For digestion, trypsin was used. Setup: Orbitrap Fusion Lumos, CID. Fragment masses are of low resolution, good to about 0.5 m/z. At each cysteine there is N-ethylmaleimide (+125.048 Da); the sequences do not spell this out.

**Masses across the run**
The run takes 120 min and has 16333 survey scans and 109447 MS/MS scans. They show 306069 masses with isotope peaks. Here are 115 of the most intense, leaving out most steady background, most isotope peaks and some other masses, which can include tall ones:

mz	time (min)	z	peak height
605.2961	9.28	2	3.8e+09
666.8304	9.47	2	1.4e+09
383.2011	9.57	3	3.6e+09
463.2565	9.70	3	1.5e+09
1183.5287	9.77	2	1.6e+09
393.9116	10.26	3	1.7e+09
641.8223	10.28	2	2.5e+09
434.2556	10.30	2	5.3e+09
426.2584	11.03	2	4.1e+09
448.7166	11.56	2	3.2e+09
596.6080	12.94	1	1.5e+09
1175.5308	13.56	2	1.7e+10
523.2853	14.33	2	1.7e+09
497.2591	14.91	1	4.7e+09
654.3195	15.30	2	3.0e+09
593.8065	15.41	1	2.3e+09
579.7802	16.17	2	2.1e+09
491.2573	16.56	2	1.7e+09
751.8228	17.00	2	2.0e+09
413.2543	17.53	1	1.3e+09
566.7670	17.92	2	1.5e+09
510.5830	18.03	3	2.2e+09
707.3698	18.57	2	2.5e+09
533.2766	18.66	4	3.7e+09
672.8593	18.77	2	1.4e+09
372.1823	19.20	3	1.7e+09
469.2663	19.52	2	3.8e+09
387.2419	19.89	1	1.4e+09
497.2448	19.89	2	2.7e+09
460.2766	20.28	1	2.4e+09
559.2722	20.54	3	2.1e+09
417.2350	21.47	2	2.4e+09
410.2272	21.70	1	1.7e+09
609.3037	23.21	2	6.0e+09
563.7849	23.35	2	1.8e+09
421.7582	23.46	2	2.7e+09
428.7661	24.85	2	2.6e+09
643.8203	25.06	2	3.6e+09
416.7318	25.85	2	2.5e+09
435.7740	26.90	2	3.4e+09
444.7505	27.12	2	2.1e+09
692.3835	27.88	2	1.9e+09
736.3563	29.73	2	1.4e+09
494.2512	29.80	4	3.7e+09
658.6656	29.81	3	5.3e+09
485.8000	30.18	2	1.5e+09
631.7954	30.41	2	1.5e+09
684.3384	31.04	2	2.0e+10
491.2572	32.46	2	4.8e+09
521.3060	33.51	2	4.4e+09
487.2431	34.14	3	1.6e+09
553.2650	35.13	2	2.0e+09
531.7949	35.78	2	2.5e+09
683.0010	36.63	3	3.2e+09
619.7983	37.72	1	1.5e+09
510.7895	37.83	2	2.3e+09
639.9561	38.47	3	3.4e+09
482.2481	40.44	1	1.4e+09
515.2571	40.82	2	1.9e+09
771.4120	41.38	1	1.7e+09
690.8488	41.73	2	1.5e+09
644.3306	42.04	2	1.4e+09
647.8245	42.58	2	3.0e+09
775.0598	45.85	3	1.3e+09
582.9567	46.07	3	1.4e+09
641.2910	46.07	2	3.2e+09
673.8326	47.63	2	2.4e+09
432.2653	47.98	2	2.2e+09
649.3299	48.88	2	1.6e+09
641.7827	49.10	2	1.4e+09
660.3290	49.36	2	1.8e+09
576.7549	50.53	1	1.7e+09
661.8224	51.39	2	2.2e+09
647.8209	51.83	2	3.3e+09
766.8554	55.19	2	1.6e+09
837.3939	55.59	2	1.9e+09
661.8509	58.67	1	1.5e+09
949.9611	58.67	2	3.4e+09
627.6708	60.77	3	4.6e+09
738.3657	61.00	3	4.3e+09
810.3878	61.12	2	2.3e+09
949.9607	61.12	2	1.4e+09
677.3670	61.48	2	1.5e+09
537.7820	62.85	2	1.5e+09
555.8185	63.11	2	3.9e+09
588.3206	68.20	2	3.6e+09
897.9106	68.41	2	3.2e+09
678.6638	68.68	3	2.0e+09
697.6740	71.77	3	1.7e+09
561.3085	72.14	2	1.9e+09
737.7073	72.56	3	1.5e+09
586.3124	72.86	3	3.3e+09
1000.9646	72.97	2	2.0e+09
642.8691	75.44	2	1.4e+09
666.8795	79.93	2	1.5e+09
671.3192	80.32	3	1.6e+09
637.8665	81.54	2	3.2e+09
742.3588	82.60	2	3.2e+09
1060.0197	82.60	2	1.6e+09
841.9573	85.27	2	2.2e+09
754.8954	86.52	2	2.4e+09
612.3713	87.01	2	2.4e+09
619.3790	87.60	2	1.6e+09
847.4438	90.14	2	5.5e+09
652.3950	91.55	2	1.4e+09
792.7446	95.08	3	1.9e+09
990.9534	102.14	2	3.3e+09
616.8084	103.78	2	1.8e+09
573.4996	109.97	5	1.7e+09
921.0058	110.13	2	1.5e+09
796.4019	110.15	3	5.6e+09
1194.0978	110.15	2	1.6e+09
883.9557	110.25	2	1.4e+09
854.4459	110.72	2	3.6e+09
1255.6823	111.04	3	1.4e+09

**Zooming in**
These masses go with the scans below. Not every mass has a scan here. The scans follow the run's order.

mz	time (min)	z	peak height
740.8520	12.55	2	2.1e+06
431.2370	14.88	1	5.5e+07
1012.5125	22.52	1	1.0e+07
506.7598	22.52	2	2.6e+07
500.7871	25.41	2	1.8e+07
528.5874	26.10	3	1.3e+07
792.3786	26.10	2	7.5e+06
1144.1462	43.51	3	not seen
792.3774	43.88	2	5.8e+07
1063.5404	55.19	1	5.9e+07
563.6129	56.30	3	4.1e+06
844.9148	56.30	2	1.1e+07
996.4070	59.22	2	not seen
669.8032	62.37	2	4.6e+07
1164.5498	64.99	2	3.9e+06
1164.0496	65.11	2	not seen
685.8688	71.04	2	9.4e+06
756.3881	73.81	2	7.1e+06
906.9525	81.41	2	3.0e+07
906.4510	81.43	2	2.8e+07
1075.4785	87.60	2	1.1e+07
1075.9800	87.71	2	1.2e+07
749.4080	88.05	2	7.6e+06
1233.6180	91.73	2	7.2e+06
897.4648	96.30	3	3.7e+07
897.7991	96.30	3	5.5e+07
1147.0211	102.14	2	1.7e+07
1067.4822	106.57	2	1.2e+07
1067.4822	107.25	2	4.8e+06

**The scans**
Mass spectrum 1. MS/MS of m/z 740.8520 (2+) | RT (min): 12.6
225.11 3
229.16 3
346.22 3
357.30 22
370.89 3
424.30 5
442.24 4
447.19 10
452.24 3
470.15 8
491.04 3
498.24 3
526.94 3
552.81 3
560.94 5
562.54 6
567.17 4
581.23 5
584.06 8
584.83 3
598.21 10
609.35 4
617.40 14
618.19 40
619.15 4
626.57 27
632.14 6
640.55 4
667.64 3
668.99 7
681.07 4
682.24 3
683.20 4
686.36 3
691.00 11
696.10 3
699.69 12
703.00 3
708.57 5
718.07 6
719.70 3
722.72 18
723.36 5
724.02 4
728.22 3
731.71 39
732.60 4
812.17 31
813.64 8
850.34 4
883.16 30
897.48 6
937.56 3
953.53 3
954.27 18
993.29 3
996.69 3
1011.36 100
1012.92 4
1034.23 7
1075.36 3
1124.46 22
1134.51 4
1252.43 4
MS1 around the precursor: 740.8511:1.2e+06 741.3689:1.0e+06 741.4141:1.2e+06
Annotation:
- y9+, 1011.36
- parent-H2O++, 731.71
- y6+, 812.17
- y7+, 883.16
- y11++, 626.57
- y10+, 1124.46
- b3+, 357.30
- y8+, 954.27
- y12++, 691.00
- b6+, 598.21
- y4+, 447.19
- y5+, 584.06
- b4+, 470.15
- b9+, 1034.23
- b8+, 897.48
- b6-NH3+, 581.23
- y11+, 1252.43
- y5-NH3+, 567.17
- y9-H2O+, 993.29
- y3+, 346.22
- b2+, 229.16
- b4-H2O+, 452.24
ID: VEQIGAACHTGNR - 99%

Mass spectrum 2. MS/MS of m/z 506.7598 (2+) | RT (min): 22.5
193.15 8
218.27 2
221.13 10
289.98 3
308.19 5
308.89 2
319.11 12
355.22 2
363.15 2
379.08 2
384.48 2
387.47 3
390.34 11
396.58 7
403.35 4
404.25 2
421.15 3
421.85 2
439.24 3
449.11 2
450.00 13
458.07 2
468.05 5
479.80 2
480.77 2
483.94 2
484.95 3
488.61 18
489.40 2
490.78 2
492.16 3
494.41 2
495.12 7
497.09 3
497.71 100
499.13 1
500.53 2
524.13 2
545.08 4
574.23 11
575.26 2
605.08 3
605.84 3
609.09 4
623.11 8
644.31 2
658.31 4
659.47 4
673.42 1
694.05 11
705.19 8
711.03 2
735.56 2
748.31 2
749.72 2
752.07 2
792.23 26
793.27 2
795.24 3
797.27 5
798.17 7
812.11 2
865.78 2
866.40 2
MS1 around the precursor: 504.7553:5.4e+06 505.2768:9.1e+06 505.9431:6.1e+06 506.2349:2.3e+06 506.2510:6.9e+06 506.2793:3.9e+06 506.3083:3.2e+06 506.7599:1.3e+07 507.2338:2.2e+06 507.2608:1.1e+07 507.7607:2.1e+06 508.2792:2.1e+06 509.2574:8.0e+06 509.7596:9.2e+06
Annotation:
- parent-H2O++, 497.71
- y8+, 792.23
- y3+, 319.11
- y6+, 574.23
- b7+, 694.05
- y4+, 390.34
- b2+, 221.13
- b6+, 623.11
- a2+, 193.15
- y7+, 705.19
- b3+, 308.19
- b5-H2O+, 492.16
- b4-H2O+, 421.15
- b6-H2O+, 605.08
- b4+, 439.24
- b3-H2O+, 289.98
- b8+, 795.24
- b9+, 866.40
- y8+ 13C, 793.27
- y6+ 13C, 575.26
ID: GYSMAIATAK - 99%

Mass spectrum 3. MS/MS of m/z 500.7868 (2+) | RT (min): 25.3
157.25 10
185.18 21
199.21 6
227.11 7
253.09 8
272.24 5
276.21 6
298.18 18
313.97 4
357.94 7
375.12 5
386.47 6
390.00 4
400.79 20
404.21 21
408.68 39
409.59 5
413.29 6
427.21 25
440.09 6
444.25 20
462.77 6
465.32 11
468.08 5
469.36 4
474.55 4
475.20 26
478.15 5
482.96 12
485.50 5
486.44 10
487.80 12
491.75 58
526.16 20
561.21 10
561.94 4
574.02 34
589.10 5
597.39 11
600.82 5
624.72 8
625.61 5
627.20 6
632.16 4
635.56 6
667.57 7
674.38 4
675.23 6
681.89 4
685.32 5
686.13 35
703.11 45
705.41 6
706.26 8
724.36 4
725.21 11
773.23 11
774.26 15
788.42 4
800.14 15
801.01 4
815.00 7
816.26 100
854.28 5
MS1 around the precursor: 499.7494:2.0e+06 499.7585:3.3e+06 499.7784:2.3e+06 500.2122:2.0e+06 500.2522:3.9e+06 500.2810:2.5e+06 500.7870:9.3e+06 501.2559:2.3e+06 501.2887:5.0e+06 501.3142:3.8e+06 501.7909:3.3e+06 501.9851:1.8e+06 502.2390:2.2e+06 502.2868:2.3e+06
Annotation:
- y7+, 816.26
- parent-H2O++, 491.75
- y6+, 703.11
- y7++, 408.68
- y5+, 574.02
- y4+, 475.20
- b4+, 427.21
- b2+, 185.18
- y3+, 404.21
- b5+, 526.16
- b3+, 298.18
- y8++, 465.32
- b6+, 597.39
- b7+, 725.21
- a2+, 157.25
- y2+, 276.21
- b8+, 854.28
- y6-H2O+, 685.32
ID: ALLEVAQEK - 99%

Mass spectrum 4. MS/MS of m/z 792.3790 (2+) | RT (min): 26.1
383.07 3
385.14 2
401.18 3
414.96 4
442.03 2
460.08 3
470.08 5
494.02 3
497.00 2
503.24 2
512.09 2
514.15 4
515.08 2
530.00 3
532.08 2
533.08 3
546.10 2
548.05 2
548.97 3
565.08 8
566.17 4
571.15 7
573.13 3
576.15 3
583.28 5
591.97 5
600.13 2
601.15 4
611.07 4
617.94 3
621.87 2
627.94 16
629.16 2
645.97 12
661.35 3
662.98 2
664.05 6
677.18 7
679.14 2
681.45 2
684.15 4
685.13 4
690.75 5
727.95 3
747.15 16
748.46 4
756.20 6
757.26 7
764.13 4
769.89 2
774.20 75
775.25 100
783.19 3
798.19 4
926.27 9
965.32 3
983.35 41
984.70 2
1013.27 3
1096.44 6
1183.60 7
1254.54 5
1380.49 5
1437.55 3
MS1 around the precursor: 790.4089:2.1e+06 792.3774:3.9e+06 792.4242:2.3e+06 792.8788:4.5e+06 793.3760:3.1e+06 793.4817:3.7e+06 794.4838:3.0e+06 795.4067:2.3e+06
Annotation:
- y10+, 983.35
- y13++, 627.94
- y9+, 926.27
- y5+, 571.15
- y12+, 1183.60
- y11+, 1096.44
- b4-H2O+, 470.08
- y13+, 1254.54
- y7+, 798.19
- y6+, 684.15
- y4+, 514.15
- b5+, 601.15
- a5+, 573.13
- b14+, 1437.55
- y10-H2O+, 965.32
- b3+, 401.18
- b10+, 1013.27
- b3-H2O+, 383.07
- a4+, 460.08
- y3+, 385.14
ID: CTASLGGANLGETHK - 99%

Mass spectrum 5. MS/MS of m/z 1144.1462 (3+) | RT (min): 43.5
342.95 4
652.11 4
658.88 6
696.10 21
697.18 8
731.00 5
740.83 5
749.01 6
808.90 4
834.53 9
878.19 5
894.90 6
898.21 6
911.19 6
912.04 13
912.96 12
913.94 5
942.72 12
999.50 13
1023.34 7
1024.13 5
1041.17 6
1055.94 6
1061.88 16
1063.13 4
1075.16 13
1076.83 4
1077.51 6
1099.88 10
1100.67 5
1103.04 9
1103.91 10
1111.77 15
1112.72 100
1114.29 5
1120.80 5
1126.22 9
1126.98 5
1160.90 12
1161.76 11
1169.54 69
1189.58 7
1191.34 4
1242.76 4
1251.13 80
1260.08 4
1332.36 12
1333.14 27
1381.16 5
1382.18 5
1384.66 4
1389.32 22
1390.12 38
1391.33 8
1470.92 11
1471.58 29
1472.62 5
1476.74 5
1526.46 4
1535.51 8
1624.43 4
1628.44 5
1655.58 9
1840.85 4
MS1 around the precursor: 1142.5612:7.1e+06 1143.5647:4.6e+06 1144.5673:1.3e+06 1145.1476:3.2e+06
Annotation:
- y19++, 1112.72
- y21++, 1251.13
- y20++, 1169.54
- y23++, 1389.32
- y6+, 696.10
- y26+++, 1061.88
- y17++, 999.50
- y16++, 942.72
- y22++, 1332.36
- y20-H2O++ or y20-NH3++, 1160.90
- y24++, 1470.92
- y19-H2O++ or y19-NH3++, 1103.91
- y25++, 1535.51
- y6+ 13C, 697.18
- y10+, 1189.58
- y12++, 740.83
- b27++, 1628.44
- b5+, 652.11
- b20++, 1260.08
ID: MDNQYNYYNPENSQSTYQN[+0.9840]YSQPEHTGR isolated at M+1 - 50%; or MDNQYNYYNPENSQSTYQNYSQ[+0.9840]PEHTGR isolated at M+1 - 15%; or MDNQYNYYNPEN[+0.9840]SQSTYQNYSQPEHTGR isolated at M+1 - 10%; or MDNQYNYYNPENSQ[+0.9840]STYQNYSQPEHTGR isolated at M+1 - 5%; or another sequence or form - 20%

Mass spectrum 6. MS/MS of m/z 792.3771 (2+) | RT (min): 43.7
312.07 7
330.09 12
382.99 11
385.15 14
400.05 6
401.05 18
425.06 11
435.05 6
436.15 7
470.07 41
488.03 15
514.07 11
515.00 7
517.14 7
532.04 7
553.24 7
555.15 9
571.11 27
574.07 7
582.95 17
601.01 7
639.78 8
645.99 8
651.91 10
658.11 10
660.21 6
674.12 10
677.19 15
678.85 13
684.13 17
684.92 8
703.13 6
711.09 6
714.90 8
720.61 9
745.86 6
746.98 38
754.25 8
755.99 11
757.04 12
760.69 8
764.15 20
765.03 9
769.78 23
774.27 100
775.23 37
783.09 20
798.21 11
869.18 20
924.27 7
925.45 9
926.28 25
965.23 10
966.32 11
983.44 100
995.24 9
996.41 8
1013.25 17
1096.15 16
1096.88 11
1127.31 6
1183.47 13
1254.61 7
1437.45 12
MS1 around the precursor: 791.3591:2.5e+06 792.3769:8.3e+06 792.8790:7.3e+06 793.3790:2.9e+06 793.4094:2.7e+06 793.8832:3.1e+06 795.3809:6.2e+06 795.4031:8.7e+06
Same precursor as scan 4, but 18 min later. Shared peaks include scan 4's y4+, y5+, y6+, y7+, y9+, y10+, y12+ and y13+.
Annotation:
- y10+, 983.44
- b4-H2O+, 470.07
- y5+, 571.11
- y9+, 926.28
- parent-H2O++, 783.09
- y8+, 869.18
- b3+, 401.05
- b10+, 1013.25
- b5-H2O+, 582.95
- y6+, 684.13
- b4+, 488.03
- y3+, 385.15
- y12+, 1183.47
- b2+, 330.09
- b14+, 1437.45
- b3-H2O+, 382.99
- y7+, 798.21
- y4+, 514.07
- y10-NH3+, 966.32
- b6+, 658.11
- y10-H2O+, 965.23
- b10-H2O+, 995.24
- y13+, 1254.61
- y5-H2O+, 553.24
- b5+, 601.01
- b2-H2O+, 312.07
- y8++, 435.05
ID: CTASLGGANLGETHK - 99%

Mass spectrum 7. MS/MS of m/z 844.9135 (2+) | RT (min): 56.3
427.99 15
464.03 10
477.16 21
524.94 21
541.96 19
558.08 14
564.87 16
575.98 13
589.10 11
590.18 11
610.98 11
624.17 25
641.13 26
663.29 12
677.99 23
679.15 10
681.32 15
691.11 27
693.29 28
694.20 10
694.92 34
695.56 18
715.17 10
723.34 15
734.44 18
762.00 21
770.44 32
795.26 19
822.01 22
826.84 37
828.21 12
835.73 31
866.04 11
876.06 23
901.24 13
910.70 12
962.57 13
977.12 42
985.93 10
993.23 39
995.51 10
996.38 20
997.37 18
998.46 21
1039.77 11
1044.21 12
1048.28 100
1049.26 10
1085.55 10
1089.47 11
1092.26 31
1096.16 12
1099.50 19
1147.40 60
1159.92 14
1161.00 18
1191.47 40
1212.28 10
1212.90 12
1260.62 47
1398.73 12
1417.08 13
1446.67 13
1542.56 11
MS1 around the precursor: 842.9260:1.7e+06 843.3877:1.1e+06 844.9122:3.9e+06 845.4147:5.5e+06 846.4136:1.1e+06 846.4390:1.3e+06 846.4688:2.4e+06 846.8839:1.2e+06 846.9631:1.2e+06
Annotation:
- y11+, 1048.28
- y12+, 1147.40
- y13+, 1260.62
- y10+, 977.12
- parent-H2O++, 835.73
- y7+, 691.11
- b6+, 641.13
- b6-NH3+, 624.17
- y9+, 876.06
- b5-NH3+ or y11++, 524.94
- y8+, 762.00
- b10+, 998.46
- y5+, 477.16
- b5+, 541.96
- b8-H2O+, 795.26
- y6-H2O+, 558.08
- y6+, 575.98
- y14+, 1446.67
- b16+, 1542.56
- b12+, 1212.28
- y11+ 13C, 1049.26
ID: NGAWLVATNADVDASGK - 99%

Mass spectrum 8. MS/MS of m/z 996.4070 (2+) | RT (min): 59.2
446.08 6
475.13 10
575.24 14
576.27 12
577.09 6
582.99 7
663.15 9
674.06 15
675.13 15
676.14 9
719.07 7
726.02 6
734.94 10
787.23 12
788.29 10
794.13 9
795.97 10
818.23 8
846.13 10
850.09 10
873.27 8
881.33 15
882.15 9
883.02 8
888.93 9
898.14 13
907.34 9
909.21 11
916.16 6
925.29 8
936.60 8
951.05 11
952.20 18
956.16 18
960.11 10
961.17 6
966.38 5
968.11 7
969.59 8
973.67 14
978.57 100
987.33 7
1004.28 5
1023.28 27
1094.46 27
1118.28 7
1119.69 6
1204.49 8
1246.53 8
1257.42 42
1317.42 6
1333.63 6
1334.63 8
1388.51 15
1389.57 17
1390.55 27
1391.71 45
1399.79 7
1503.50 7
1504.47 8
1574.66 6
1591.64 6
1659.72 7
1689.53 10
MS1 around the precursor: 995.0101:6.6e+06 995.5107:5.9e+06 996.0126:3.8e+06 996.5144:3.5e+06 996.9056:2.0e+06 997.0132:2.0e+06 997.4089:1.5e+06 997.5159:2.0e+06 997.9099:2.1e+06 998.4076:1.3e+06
Annotation: none made
ID: no peptide assigned

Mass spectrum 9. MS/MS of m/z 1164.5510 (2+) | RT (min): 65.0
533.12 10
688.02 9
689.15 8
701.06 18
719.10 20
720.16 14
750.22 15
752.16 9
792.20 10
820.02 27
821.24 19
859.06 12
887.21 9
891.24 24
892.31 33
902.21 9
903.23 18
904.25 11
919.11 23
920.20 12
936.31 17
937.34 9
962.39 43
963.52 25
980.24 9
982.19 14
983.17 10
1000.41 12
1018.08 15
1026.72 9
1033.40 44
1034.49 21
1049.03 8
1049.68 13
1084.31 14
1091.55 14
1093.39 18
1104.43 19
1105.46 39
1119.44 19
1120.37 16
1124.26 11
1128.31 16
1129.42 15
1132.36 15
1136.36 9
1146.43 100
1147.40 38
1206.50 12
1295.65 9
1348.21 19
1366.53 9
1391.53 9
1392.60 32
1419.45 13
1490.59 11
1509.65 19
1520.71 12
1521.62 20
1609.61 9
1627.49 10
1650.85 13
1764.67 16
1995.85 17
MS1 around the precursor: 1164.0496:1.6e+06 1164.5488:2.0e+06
Annotation:
- y11+, 1033.40
- y10+, 962.39
- y10+ 13C, 963.52
- y9+, 891.24
- b8-H2O+, 919.11
- y11+ 13C, 1034.49
- y7+, 719.10
- y12+, 1104.43
- b20+, 1995.85
- y18+, 1764.67
- b14-H2O+, 1419.45
- y16+, 1520.71
- b15-H2O+, 1490.59
- y5+, 533.12
- y15+, 1391.53
- b16+, 1609.61
- b13+, 1366.53
ID: SYVDVN[+0.9840]EEGTEAAAATGESISVK - 90%

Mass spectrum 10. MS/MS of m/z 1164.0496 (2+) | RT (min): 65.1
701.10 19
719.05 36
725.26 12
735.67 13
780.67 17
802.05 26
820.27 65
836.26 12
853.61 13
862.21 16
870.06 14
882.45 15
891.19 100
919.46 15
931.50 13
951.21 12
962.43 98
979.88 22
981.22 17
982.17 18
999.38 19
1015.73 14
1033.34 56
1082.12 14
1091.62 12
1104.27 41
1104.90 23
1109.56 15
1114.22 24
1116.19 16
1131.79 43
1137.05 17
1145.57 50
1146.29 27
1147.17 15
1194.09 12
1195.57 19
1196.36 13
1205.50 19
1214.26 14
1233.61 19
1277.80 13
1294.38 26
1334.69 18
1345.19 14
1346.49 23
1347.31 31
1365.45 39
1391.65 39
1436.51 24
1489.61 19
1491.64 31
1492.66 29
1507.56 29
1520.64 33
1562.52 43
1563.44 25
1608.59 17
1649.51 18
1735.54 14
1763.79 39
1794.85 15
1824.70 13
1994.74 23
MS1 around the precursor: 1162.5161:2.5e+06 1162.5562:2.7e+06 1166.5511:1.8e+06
Compared with scan 9, this peptide measures about 1.00 Da lighter. Recurring here: scan 9's y7+, y9+, y10+, y11+, y12+, y15+ and y16+.
Annotation:
- y9+, 891.19
- y10+, 962.43
- y8+, 820.27
- y11+, 1033.34
- y12+, 1104.27
- y15+, 1391.65
- b13+, 1365.45
- y18+, 1763.79
- y7+, 719.05
- y16+, 1520.64
- b15+, 1507.56
- b12+, 1294.38
- b14+, 1436.51
- b20+, 1994.74
- y13+, 1233.61
- b15-H2O+, 1489.61
- b11-H2O+, 1205.50
- y17+, 1649.51
- y14+, 1334.69
- b16+, 1608.59
- y18++, 882.45
ID: SYVDVNEEGTEAAAATGESISVK - 99%

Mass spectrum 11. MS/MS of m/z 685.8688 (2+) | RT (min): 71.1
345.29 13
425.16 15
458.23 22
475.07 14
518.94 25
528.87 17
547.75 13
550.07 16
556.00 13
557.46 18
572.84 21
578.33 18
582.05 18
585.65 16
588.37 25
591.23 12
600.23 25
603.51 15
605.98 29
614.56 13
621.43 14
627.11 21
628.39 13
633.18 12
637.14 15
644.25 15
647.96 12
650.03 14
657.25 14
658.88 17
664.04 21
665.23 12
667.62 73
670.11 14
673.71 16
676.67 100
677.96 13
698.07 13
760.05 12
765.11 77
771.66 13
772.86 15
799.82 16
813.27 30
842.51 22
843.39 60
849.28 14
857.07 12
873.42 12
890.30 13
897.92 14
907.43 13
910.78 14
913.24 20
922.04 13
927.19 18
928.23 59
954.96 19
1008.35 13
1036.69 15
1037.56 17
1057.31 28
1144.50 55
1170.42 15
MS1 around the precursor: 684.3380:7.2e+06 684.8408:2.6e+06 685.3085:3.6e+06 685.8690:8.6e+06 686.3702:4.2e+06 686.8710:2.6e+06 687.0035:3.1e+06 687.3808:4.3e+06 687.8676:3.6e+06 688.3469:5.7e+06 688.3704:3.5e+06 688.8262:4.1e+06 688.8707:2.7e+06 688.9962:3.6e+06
Annotation:
- parent-H2O++, 676.67
- y7+, 765.11
- y8+, 928.23
- y10+, 1144.50
- b5+, 605.98
- y9+, 1057.31
- y4+, 458.23
- y10++, 572.84
- b8+, 913.24
- b4-H2O+, 425.16
- b9-H2O+, 1008.35
ID: LLSEYGSYIIGR - 99%

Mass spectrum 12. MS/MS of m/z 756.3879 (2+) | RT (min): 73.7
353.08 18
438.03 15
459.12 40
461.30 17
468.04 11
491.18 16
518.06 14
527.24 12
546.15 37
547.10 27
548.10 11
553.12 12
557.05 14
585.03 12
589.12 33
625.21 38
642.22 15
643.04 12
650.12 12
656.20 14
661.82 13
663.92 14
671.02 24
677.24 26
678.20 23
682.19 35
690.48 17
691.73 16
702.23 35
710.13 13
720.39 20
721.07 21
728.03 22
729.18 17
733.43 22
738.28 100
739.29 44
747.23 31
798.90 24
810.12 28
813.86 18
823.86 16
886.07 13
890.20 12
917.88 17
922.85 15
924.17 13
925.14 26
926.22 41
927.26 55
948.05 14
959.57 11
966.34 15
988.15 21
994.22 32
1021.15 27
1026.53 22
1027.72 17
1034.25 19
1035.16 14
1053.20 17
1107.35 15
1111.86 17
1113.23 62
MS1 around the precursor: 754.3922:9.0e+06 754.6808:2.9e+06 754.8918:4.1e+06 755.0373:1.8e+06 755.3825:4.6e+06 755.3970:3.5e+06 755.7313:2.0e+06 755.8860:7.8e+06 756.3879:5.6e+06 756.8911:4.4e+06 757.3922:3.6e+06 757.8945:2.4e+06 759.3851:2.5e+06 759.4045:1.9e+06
Annotation:
- b7+, 702.23
- y6+, 682.19
- b6+, 589.12
- y9+, 994.22
- parent-H2O++, 747.23
- y7+, 810.12
- y4+, 438.03
- y10+, 1107.35
- b5+, 518.06
- y5+, 553.12
ID: GLAYIAIQEDGSFK - 50%; or another sequence or form - 50%

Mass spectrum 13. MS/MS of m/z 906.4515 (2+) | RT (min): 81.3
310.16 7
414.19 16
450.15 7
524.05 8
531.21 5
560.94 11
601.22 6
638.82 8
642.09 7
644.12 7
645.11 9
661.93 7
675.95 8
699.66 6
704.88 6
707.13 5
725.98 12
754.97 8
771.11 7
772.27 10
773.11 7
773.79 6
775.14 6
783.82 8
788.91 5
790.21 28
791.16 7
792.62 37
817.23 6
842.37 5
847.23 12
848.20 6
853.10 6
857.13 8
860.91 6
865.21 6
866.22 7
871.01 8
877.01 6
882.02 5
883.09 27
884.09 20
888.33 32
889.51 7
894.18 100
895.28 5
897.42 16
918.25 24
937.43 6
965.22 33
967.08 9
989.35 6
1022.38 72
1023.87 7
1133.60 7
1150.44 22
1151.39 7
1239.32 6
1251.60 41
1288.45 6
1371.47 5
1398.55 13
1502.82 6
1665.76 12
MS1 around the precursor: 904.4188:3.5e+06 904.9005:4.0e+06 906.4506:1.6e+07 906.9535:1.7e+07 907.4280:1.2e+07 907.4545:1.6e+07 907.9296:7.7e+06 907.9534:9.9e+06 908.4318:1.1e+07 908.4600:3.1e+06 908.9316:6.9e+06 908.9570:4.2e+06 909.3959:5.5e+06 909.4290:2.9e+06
Annotation:
- y8+, 894.18
- y10+, 1022.38
- y12+, 1251.60
- y14++, 792.62
- y9+, 965.22
- b6+, 790.21
- b8+, 918.25
- y11+, 1150.44
- b3+, 414.19
- parent-H2O++, 897.42
- y13+, 1398.55
- y6+, 725.98
- b7+, 847.23
- b15+, 1665.76
- b4+, 560.94
- b6-H2O+, 772.27
- b5-NH3+, 645.11
- y14-H2O++, 783.82
- y4+, 524.05
- b5-H2O+, 644.12
- y2+, 310.16
- b6+ 13C, 791.16
- y11+ 13C, 1151.39
- y13++, 699.66
- b7+ 13C, 848.20
- b12+, 1288.45
- y8+ 13C, 895.28
- b13-H2O+, 1371.47
ID: INWFTQGAPASDTLYK - 99%

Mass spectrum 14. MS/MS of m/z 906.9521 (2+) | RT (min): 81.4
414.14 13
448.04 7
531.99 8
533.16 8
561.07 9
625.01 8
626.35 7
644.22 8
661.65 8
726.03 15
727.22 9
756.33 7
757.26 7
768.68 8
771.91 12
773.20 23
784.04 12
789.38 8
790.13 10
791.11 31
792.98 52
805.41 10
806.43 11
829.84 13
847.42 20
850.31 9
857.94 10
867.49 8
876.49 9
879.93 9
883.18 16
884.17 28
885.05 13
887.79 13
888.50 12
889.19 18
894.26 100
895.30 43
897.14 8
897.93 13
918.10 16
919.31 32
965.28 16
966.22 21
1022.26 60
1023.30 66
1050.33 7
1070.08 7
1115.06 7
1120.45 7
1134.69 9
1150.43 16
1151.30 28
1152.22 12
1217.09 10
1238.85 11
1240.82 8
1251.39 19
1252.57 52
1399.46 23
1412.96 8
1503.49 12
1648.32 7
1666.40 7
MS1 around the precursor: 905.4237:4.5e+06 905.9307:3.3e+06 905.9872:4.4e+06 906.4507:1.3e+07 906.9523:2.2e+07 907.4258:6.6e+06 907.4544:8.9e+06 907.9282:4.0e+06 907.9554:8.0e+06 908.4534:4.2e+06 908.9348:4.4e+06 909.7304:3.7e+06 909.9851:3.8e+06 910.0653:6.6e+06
Annotation:
- y8+, 894.26
- y10+, 1022.26
- y14++, 792.98
- y8+ 13C, 895.30
- b6-NH3+, 773.20
- b7+, 847.42
- y12+, 1251.39
- b8+, 918.10
- y9+, 965.28
- y11+, 1150.43
- y6+, 726.03
- b3+, 414.14
- b6+, 790.13
- b4+, 561.07
- y6+ 13C, 727.22
- parent-H2O++, 897.14
- b5-H2O+, 644.22
- y12++, 626.35
ID: INWFTQGAPASDTLYK isolated at M+1 - 99%

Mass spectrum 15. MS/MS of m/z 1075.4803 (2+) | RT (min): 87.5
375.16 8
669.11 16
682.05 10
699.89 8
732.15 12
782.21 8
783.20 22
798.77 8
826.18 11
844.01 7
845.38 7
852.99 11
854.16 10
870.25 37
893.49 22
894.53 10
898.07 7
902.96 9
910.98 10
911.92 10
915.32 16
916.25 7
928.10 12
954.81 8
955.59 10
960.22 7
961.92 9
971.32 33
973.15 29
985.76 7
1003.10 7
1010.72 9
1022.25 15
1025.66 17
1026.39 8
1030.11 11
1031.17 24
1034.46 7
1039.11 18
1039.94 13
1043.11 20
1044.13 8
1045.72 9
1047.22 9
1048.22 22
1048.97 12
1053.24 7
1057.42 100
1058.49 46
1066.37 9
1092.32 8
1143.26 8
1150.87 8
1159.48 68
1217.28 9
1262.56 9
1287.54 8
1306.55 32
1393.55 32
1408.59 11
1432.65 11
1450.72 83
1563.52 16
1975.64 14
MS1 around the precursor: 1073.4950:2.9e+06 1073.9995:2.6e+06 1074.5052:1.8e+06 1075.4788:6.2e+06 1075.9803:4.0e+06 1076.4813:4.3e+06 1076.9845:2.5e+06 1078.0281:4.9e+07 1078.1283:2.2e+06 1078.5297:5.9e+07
Annotation:
- y13+, 1450.72
- y10+, 1159.48
- y7+, 870.25
- y8+, 971.32
- y11+, 1306.55
- y12+, 1393.55
- b9-H2O+, 973.15
- y6+, 783.20
- y5+, 669.11
- y14+, 1563.52
- b18+, 1975.64
- b8-H2O+, 826.18
- y13-H2O+, 1432.65
- y17++, 911.92
- b6-H2O+, 682.05
- b12-H2O+, 1262.56
- y17-H2O++, 902.96
- parent-H2O++, 1066.37
- y3+, 375.16
- b10+, 1092.32
- y14++, 782.21
- y18++, 1026.39
- y16-H2O++, 845.38
- b8+, 844.01
ID: VCDGSLGSFTSTSNFM[+15.9949]SIR - 99%

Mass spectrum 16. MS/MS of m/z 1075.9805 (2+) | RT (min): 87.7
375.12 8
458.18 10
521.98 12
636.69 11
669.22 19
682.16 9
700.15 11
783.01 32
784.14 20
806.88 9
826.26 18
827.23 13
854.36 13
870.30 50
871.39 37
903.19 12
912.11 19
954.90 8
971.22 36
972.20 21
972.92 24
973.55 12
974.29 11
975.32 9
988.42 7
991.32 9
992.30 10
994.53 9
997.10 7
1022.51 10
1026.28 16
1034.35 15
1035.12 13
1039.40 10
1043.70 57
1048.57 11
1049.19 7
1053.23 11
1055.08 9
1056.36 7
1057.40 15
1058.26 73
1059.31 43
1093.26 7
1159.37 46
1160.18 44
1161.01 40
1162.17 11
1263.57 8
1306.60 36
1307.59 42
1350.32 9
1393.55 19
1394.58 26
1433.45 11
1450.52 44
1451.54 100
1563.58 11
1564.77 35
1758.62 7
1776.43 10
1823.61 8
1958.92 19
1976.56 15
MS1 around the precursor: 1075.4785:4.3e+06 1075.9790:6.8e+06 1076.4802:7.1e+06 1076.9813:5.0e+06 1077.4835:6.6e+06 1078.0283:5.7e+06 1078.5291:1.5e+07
Annotation:
- y9+, 1058.26
- y7+, 870.30
- y10+, 1159.37
- y13+, 1450.52
- y9+ 13C, 1059.31
- y11+, 1306.60
- y8+, 971.22
- y8+ 13C, 972.20
- y17++, 912.11
- y5+, 669.22
- y12+, 1393.55
- b8-H2O+ or y15++, 826.26
- y18++, 1026.28
- y16++, 854.36
- y14+, 1563.58
- b6+, 700.15
- y13-NH3+, 1433.45
- b6-H2O+, 682.16
- b9+, 991.32
- y3+, 375.12
- b16-NH3+, 1758.62
ID: VCDGSLGSFTSTSNFM[+15.9949]SIR isolated at M+1 - 85%; or VCDGSLGSFTSTSN[+0.9840]FM[+15.9949]SIR - 10%
A deamidated peptide is hard to tell from a heavier isotope of the unmodified one.

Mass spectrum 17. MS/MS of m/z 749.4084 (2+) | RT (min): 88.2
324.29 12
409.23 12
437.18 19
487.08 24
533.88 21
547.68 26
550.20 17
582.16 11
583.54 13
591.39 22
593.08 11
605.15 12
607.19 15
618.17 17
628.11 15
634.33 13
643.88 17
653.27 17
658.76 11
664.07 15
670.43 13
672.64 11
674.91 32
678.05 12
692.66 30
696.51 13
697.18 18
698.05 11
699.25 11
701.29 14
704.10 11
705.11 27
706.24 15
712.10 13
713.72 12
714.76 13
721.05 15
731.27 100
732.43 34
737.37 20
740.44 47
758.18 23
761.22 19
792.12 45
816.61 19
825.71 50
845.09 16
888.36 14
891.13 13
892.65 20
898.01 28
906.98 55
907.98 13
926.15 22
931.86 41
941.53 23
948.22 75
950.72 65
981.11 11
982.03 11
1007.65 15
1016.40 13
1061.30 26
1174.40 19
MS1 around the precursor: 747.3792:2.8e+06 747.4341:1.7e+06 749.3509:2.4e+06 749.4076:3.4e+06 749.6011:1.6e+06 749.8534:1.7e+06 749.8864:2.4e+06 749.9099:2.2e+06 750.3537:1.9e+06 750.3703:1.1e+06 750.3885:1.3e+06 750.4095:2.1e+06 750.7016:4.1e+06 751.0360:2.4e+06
Annotation:
- y8+, 948.22
- parent-H2O++, 740.44
- y6+, 792.12
- y12++, 692.66
- y5+, 705.11
- y9+, 1061.30
- y3-NH3+, 487.08
- y10+, 1174.40
- b4+, 437.18
- y4+, 618.17
- b5+, 550.20
- b6+, 607.19
- y7+, 891.13
- a4+, 409.23
ID: IPILLGVSSNCTR - 98%

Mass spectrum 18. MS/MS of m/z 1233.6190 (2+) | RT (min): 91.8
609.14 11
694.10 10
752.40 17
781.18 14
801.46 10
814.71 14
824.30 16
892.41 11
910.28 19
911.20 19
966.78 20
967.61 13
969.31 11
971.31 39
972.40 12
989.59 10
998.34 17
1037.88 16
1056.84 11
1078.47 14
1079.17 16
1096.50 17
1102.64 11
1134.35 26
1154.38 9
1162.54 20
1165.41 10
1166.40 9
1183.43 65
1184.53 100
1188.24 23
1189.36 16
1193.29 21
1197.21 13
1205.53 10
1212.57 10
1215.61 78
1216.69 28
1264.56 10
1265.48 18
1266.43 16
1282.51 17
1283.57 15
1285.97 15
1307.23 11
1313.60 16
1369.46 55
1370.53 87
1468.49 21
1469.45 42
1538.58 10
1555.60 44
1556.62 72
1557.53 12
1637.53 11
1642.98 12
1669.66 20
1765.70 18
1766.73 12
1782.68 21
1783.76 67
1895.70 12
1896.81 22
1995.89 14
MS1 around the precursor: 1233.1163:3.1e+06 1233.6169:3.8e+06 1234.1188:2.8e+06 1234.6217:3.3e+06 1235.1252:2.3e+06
Annotation:
- y10+, 1184.53
- y12+, 1370.53
- y14+, 1556.62
- y16+, 1783.76
- y13+, 1469.45
- y17+, 1896.81
- y15+, 1669.66
- b9+, 910.28
- y16-H2O+, 1765.70
- b13-NH3+, 1265.48
- y18++, 998.34
- b13+, 1282.51
- b11+, 1096.50
- y11+, 1313.60
- b13-NH3+ 13C, 1266.43
- b13+ 13C, 1283.57
- y18+, 1995.89
- b11-H2O+, 1078.47
- y8+, 972.40
- y14+ 13C, 1557.53
- y5+, 609.14
- b9-H2O+, 892.41
- y14-H2O+, 1538.58
- y18-H2O++, 989.59
- b13-H2O+, 1264.56
ID: AQGVDVINLSVGEPDFN[+0.9840]TPDHIK - 65%; or AQGVDVINLSVGEPDFNTPDHIK isolated at M+1 - 20%
A deamidated peptide is hard to tell from a heavier isotope of the unmodified one.

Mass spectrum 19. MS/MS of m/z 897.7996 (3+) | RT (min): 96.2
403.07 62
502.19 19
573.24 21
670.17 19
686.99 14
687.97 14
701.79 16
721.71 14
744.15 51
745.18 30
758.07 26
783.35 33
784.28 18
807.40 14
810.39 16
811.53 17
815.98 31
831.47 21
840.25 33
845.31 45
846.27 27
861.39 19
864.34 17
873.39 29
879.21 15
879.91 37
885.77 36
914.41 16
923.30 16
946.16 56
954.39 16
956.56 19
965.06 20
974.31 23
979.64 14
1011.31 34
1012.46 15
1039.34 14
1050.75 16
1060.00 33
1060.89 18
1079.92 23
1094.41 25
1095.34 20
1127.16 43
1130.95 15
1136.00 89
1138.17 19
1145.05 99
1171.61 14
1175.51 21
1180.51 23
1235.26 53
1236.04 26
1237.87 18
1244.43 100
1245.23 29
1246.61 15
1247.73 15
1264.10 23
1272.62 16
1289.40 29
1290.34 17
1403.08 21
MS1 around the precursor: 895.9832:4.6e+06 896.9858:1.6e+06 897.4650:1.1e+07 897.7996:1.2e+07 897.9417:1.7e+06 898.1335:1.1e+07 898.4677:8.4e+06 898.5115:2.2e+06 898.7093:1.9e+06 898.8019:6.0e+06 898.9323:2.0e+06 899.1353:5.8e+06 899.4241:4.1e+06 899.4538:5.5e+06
Annotation:
- b24++, 1244.43
- b22++, 1145.05
- y4+, 403.07
- y10+, 946.16
- y8+, 744.15
- y9+, 845.31
- y20++ or b9+, 1011.31
- b7+, 783.35
- b20++, 1060.00
- y17++, 840.25
- b15++, 815.98
- y8+ 13C, 745.18
- y13+, 1289.40
- y9+ 13C, 846.27
- b18++, 974.31
- y12+, 1175.51
- y6+, 573.24
- b6+, 670.17
- y5+, 502.19
- b7+ 13C, 784.28
- y13+ 13C, 1290.34
- b25++ or y25-H2O++, 1272.62
- b17-H2O++, 914.41
- y14++ or b13++, 701.79
- b17++, 923.30
- y19++, 954.39
ID: KPTVLMILDGYGLNDNTTGNAVAQGK isolated at M+1 - 99%

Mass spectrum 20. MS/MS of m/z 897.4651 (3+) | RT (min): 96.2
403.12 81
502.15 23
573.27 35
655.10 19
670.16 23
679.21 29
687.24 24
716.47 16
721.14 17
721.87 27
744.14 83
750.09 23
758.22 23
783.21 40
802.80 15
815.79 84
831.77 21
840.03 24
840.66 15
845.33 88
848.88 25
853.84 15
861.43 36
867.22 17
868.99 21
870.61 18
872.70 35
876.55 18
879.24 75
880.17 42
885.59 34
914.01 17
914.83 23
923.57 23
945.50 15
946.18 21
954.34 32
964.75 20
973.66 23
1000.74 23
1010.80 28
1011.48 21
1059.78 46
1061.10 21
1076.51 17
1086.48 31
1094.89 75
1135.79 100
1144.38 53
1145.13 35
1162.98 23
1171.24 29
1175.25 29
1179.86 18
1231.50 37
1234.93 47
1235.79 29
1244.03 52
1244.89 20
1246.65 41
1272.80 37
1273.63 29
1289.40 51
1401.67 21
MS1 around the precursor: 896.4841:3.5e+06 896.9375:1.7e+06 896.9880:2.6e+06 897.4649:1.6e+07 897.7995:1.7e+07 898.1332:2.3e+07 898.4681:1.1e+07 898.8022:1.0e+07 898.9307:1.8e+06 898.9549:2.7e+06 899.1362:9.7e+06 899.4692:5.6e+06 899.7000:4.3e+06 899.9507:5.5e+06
Annotation:
- y9+, 845.33
- b15++, 815.79
- y8+, 744.14
- y4+, 403.12
- b21++, 1094.89
- b22++, 1144.38
- b24++, 1244.03
- y13+, 1289.40
- b20++, 1059.78
- b7+, 783.21
- b25++, 1272.80
- b11+, 1231.50
- b16++, 872.70
- y6+, 573.27
- y19++, 954.34
- y12+, 1175.25
- y20++, 1010.80
- y7+, 687.24
- b14++, 758.22
- b6+ or y7-NH3+, 670.16
- y5+, 502.15
- b17++, 923.57
- b13+, 1401.67
- b9+, 1011.48
- y10+, 946.18
- b23++, 1179.86
- y21++, 1076.51
- y17++, 840.66
- y19-H2O++, 945.50
ID: KPTVLMILDGYGLNDNTTGNAVAQGK - 99%

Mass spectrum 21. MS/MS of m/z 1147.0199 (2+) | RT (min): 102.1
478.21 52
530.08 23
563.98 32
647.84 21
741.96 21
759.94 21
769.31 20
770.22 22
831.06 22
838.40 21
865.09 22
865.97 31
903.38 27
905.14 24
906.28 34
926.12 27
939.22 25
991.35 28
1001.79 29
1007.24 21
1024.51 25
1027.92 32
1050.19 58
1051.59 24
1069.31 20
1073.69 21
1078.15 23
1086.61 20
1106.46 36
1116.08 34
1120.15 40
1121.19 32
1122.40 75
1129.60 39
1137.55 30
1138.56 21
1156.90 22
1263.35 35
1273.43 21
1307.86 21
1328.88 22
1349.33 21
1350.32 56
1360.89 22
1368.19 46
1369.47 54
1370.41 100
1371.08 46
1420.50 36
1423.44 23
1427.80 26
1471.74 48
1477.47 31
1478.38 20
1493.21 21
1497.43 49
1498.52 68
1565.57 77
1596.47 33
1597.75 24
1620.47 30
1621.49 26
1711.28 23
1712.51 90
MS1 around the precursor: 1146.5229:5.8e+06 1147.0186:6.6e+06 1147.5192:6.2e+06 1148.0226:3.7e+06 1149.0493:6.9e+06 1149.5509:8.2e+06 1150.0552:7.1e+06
Annotation:
- y9+, 1050.19
- y4+, 478.21
- y12+, 1420.50
- y13+, 1477.47
- parent-H2O++, 1137.55
- b9-NH3+, 926.12
- y11+, 1349.33
- y13+ 13C, 1478.38
ID: QPLLEFSGACAGCGETPYAK isolated at M+1 - 90%

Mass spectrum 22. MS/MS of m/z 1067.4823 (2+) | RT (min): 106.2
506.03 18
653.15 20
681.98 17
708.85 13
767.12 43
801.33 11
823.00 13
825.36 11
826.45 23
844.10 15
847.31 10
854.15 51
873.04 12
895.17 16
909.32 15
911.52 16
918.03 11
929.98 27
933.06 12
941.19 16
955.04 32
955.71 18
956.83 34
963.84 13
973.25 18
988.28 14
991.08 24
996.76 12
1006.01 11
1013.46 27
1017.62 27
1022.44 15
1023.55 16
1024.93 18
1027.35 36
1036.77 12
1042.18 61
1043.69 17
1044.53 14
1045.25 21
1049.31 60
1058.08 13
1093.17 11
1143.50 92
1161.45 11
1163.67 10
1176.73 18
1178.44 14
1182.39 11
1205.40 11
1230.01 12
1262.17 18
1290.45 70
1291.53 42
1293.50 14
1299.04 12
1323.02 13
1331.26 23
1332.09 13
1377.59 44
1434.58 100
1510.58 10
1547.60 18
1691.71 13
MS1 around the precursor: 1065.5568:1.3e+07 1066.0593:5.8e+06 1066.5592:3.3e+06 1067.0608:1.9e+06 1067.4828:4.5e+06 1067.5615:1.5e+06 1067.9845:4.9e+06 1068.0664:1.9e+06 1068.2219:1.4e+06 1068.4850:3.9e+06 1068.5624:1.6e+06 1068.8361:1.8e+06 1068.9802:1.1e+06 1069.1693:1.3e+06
Against scan 15, the neutral mass is about 16.00 Da lighter. The peaks in common include that scan's b8+. Shifted by that mass: that scan's y5+ to 653.15, y6+ to 767.12, y7+ to 854.15, y8+ to 955.04, y10+ to 1143.50.
Annotation:
- y13+, 1434.58
- y10+, 1143.50
- y11+, 1290.45
- y9+, 1042.18
- y7+, 854.15
- y12+, 1377.59
- y6+, 767.12
- y11+ 13C, 1291.53
- y8+, 955.04
- b9+, 991.08
- y5+, 653.15
- y14+, 1547.60
- y4+, 506.03
- b9-H2O+, 973.25
- b6-H2O+, 681.98
- b8+, 844.10
- y16+, 1691.71
- b11-H2O+, 1161.45
ID: VCDGSLGSFTSTSNFMSIR - 99%

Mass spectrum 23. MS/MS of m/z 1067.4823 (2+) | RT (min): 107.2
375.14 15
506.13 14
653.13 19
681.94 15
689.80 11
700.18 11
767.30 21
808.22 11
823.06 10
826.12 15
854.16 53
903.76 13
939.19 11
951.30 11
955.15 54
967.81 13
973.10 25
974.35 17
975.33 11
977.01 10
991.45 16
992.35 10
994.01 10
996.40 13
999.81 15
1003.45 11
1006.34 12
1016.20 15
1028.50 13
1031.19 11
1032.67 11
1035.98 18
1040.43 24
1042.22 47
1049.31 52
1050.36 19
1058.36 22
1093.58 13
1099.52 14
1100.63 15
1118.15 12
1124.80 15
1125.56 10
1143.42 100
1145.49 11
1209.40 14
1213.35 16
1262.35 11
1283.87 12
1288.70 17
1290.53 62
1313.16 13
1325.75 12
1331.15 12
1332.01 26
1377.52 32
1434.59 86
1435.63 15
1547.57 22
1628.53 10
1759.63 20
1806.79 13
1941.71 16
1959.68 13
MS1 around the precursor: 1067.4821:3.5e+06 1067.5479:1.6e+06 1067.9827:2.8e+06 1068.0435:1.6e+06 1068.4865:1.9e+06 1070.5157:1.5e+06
The same precursor as scan 22. The peaks in common include that scan's y7+, y8+, y9+, y10+, y11+, y12+, y13+ and y14+.
Annotation:
- y10+, 1143.42
- y13+, 1434.59
- y11+, 1290.53
- y8+, 955.15
- y7+, 854.16
- y9+, 1042.22
- y12+, 1377.52
- parent-H2O++, 1058.36
- y14+, 1547.57
- y6+, 767.30
- b16+, 1759.63
- y5+, 653.13
- b9+, 991.45
- b18-H2O+, 1941.71
- y13+ 13C, 1435.63
- y3+, 375.14
- b8-H2O+, 826.12
- y4+, 506.13
- y17++, 903.76
- b18+, 1959.68
- y17+, 1806.79
- b12-H2O+, 1262.35
- b6+, 700.18
- b9+ 13C, 992.35
- b15+, 1628.53
ID: VCDGSLGSFTSTSNFMSIR - 99%

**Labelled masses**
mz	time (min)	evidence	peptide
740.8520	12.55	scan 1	VEQIGAACHTGNR
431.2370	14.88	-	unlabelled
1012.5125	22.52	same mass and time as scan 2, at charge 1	GYSMAIATAK
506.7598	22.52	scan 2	GYSMAIATAK
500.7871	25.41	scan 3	ALLEVAQEK
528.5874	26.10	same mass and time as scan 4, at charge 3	CTASLGGANLGETHK
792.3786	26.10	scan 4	CTASLGGANLGETHK
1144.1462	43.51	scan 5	MDNQYNYYNPENSQSTYQN[+0.9840]YSQPEHTGR isolated at M+1 (uncertain)
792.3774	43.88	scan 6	CTASLGGANLGETHK
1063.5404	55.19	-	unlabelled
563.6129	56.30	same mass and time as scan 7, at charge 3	NGAWLVATNADVDASGK
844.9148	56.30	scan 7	NGAWLVATNADVDASGK
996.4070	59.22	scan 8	unlabelled
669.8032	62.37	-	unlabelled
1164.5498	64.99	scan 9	SYVDVN[+0.9840]EEGTEAAAATGESISVK
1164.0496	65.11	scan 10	SYVDVNEEGTEAAAATGESISVK
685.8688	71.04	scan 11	LLSEYGSYIIGR
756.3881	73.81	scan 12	GLAYIAIQEDGSFK (uncertain)
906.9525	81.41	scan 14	INWFTQGAPASDTLYK isolated at M+1
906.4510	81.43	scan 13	INWFTQGAPASDTLYK
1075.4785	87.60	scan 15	VCDGSLGSFTSTSNFM[+15.9949]SIR
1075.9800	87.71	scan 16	VCDGSLGSFTSTSNFM[+15.9949]SIR isolated at M+1
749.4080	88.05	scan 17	IPILLGVSSNCTR
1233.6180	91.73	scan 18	AQGVDVINLSVGEPDFN[+0.9840]TPDHIK (uncertain)
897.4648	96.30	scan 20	KPTVLMILDGYGLNDNTTGNAVAQGK
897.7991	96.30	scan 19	KPTVLMILDGYGLNDNTTGNAVAQGK isolated at M+1
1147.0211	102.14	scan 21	QPLLEFSGACAGCGETPYAK isolated at M+1
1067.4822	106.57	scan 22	VCDGSLGSFTSTSNFMSIR
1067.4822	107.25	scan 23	VCDGSLGSFTSTSNFMSIR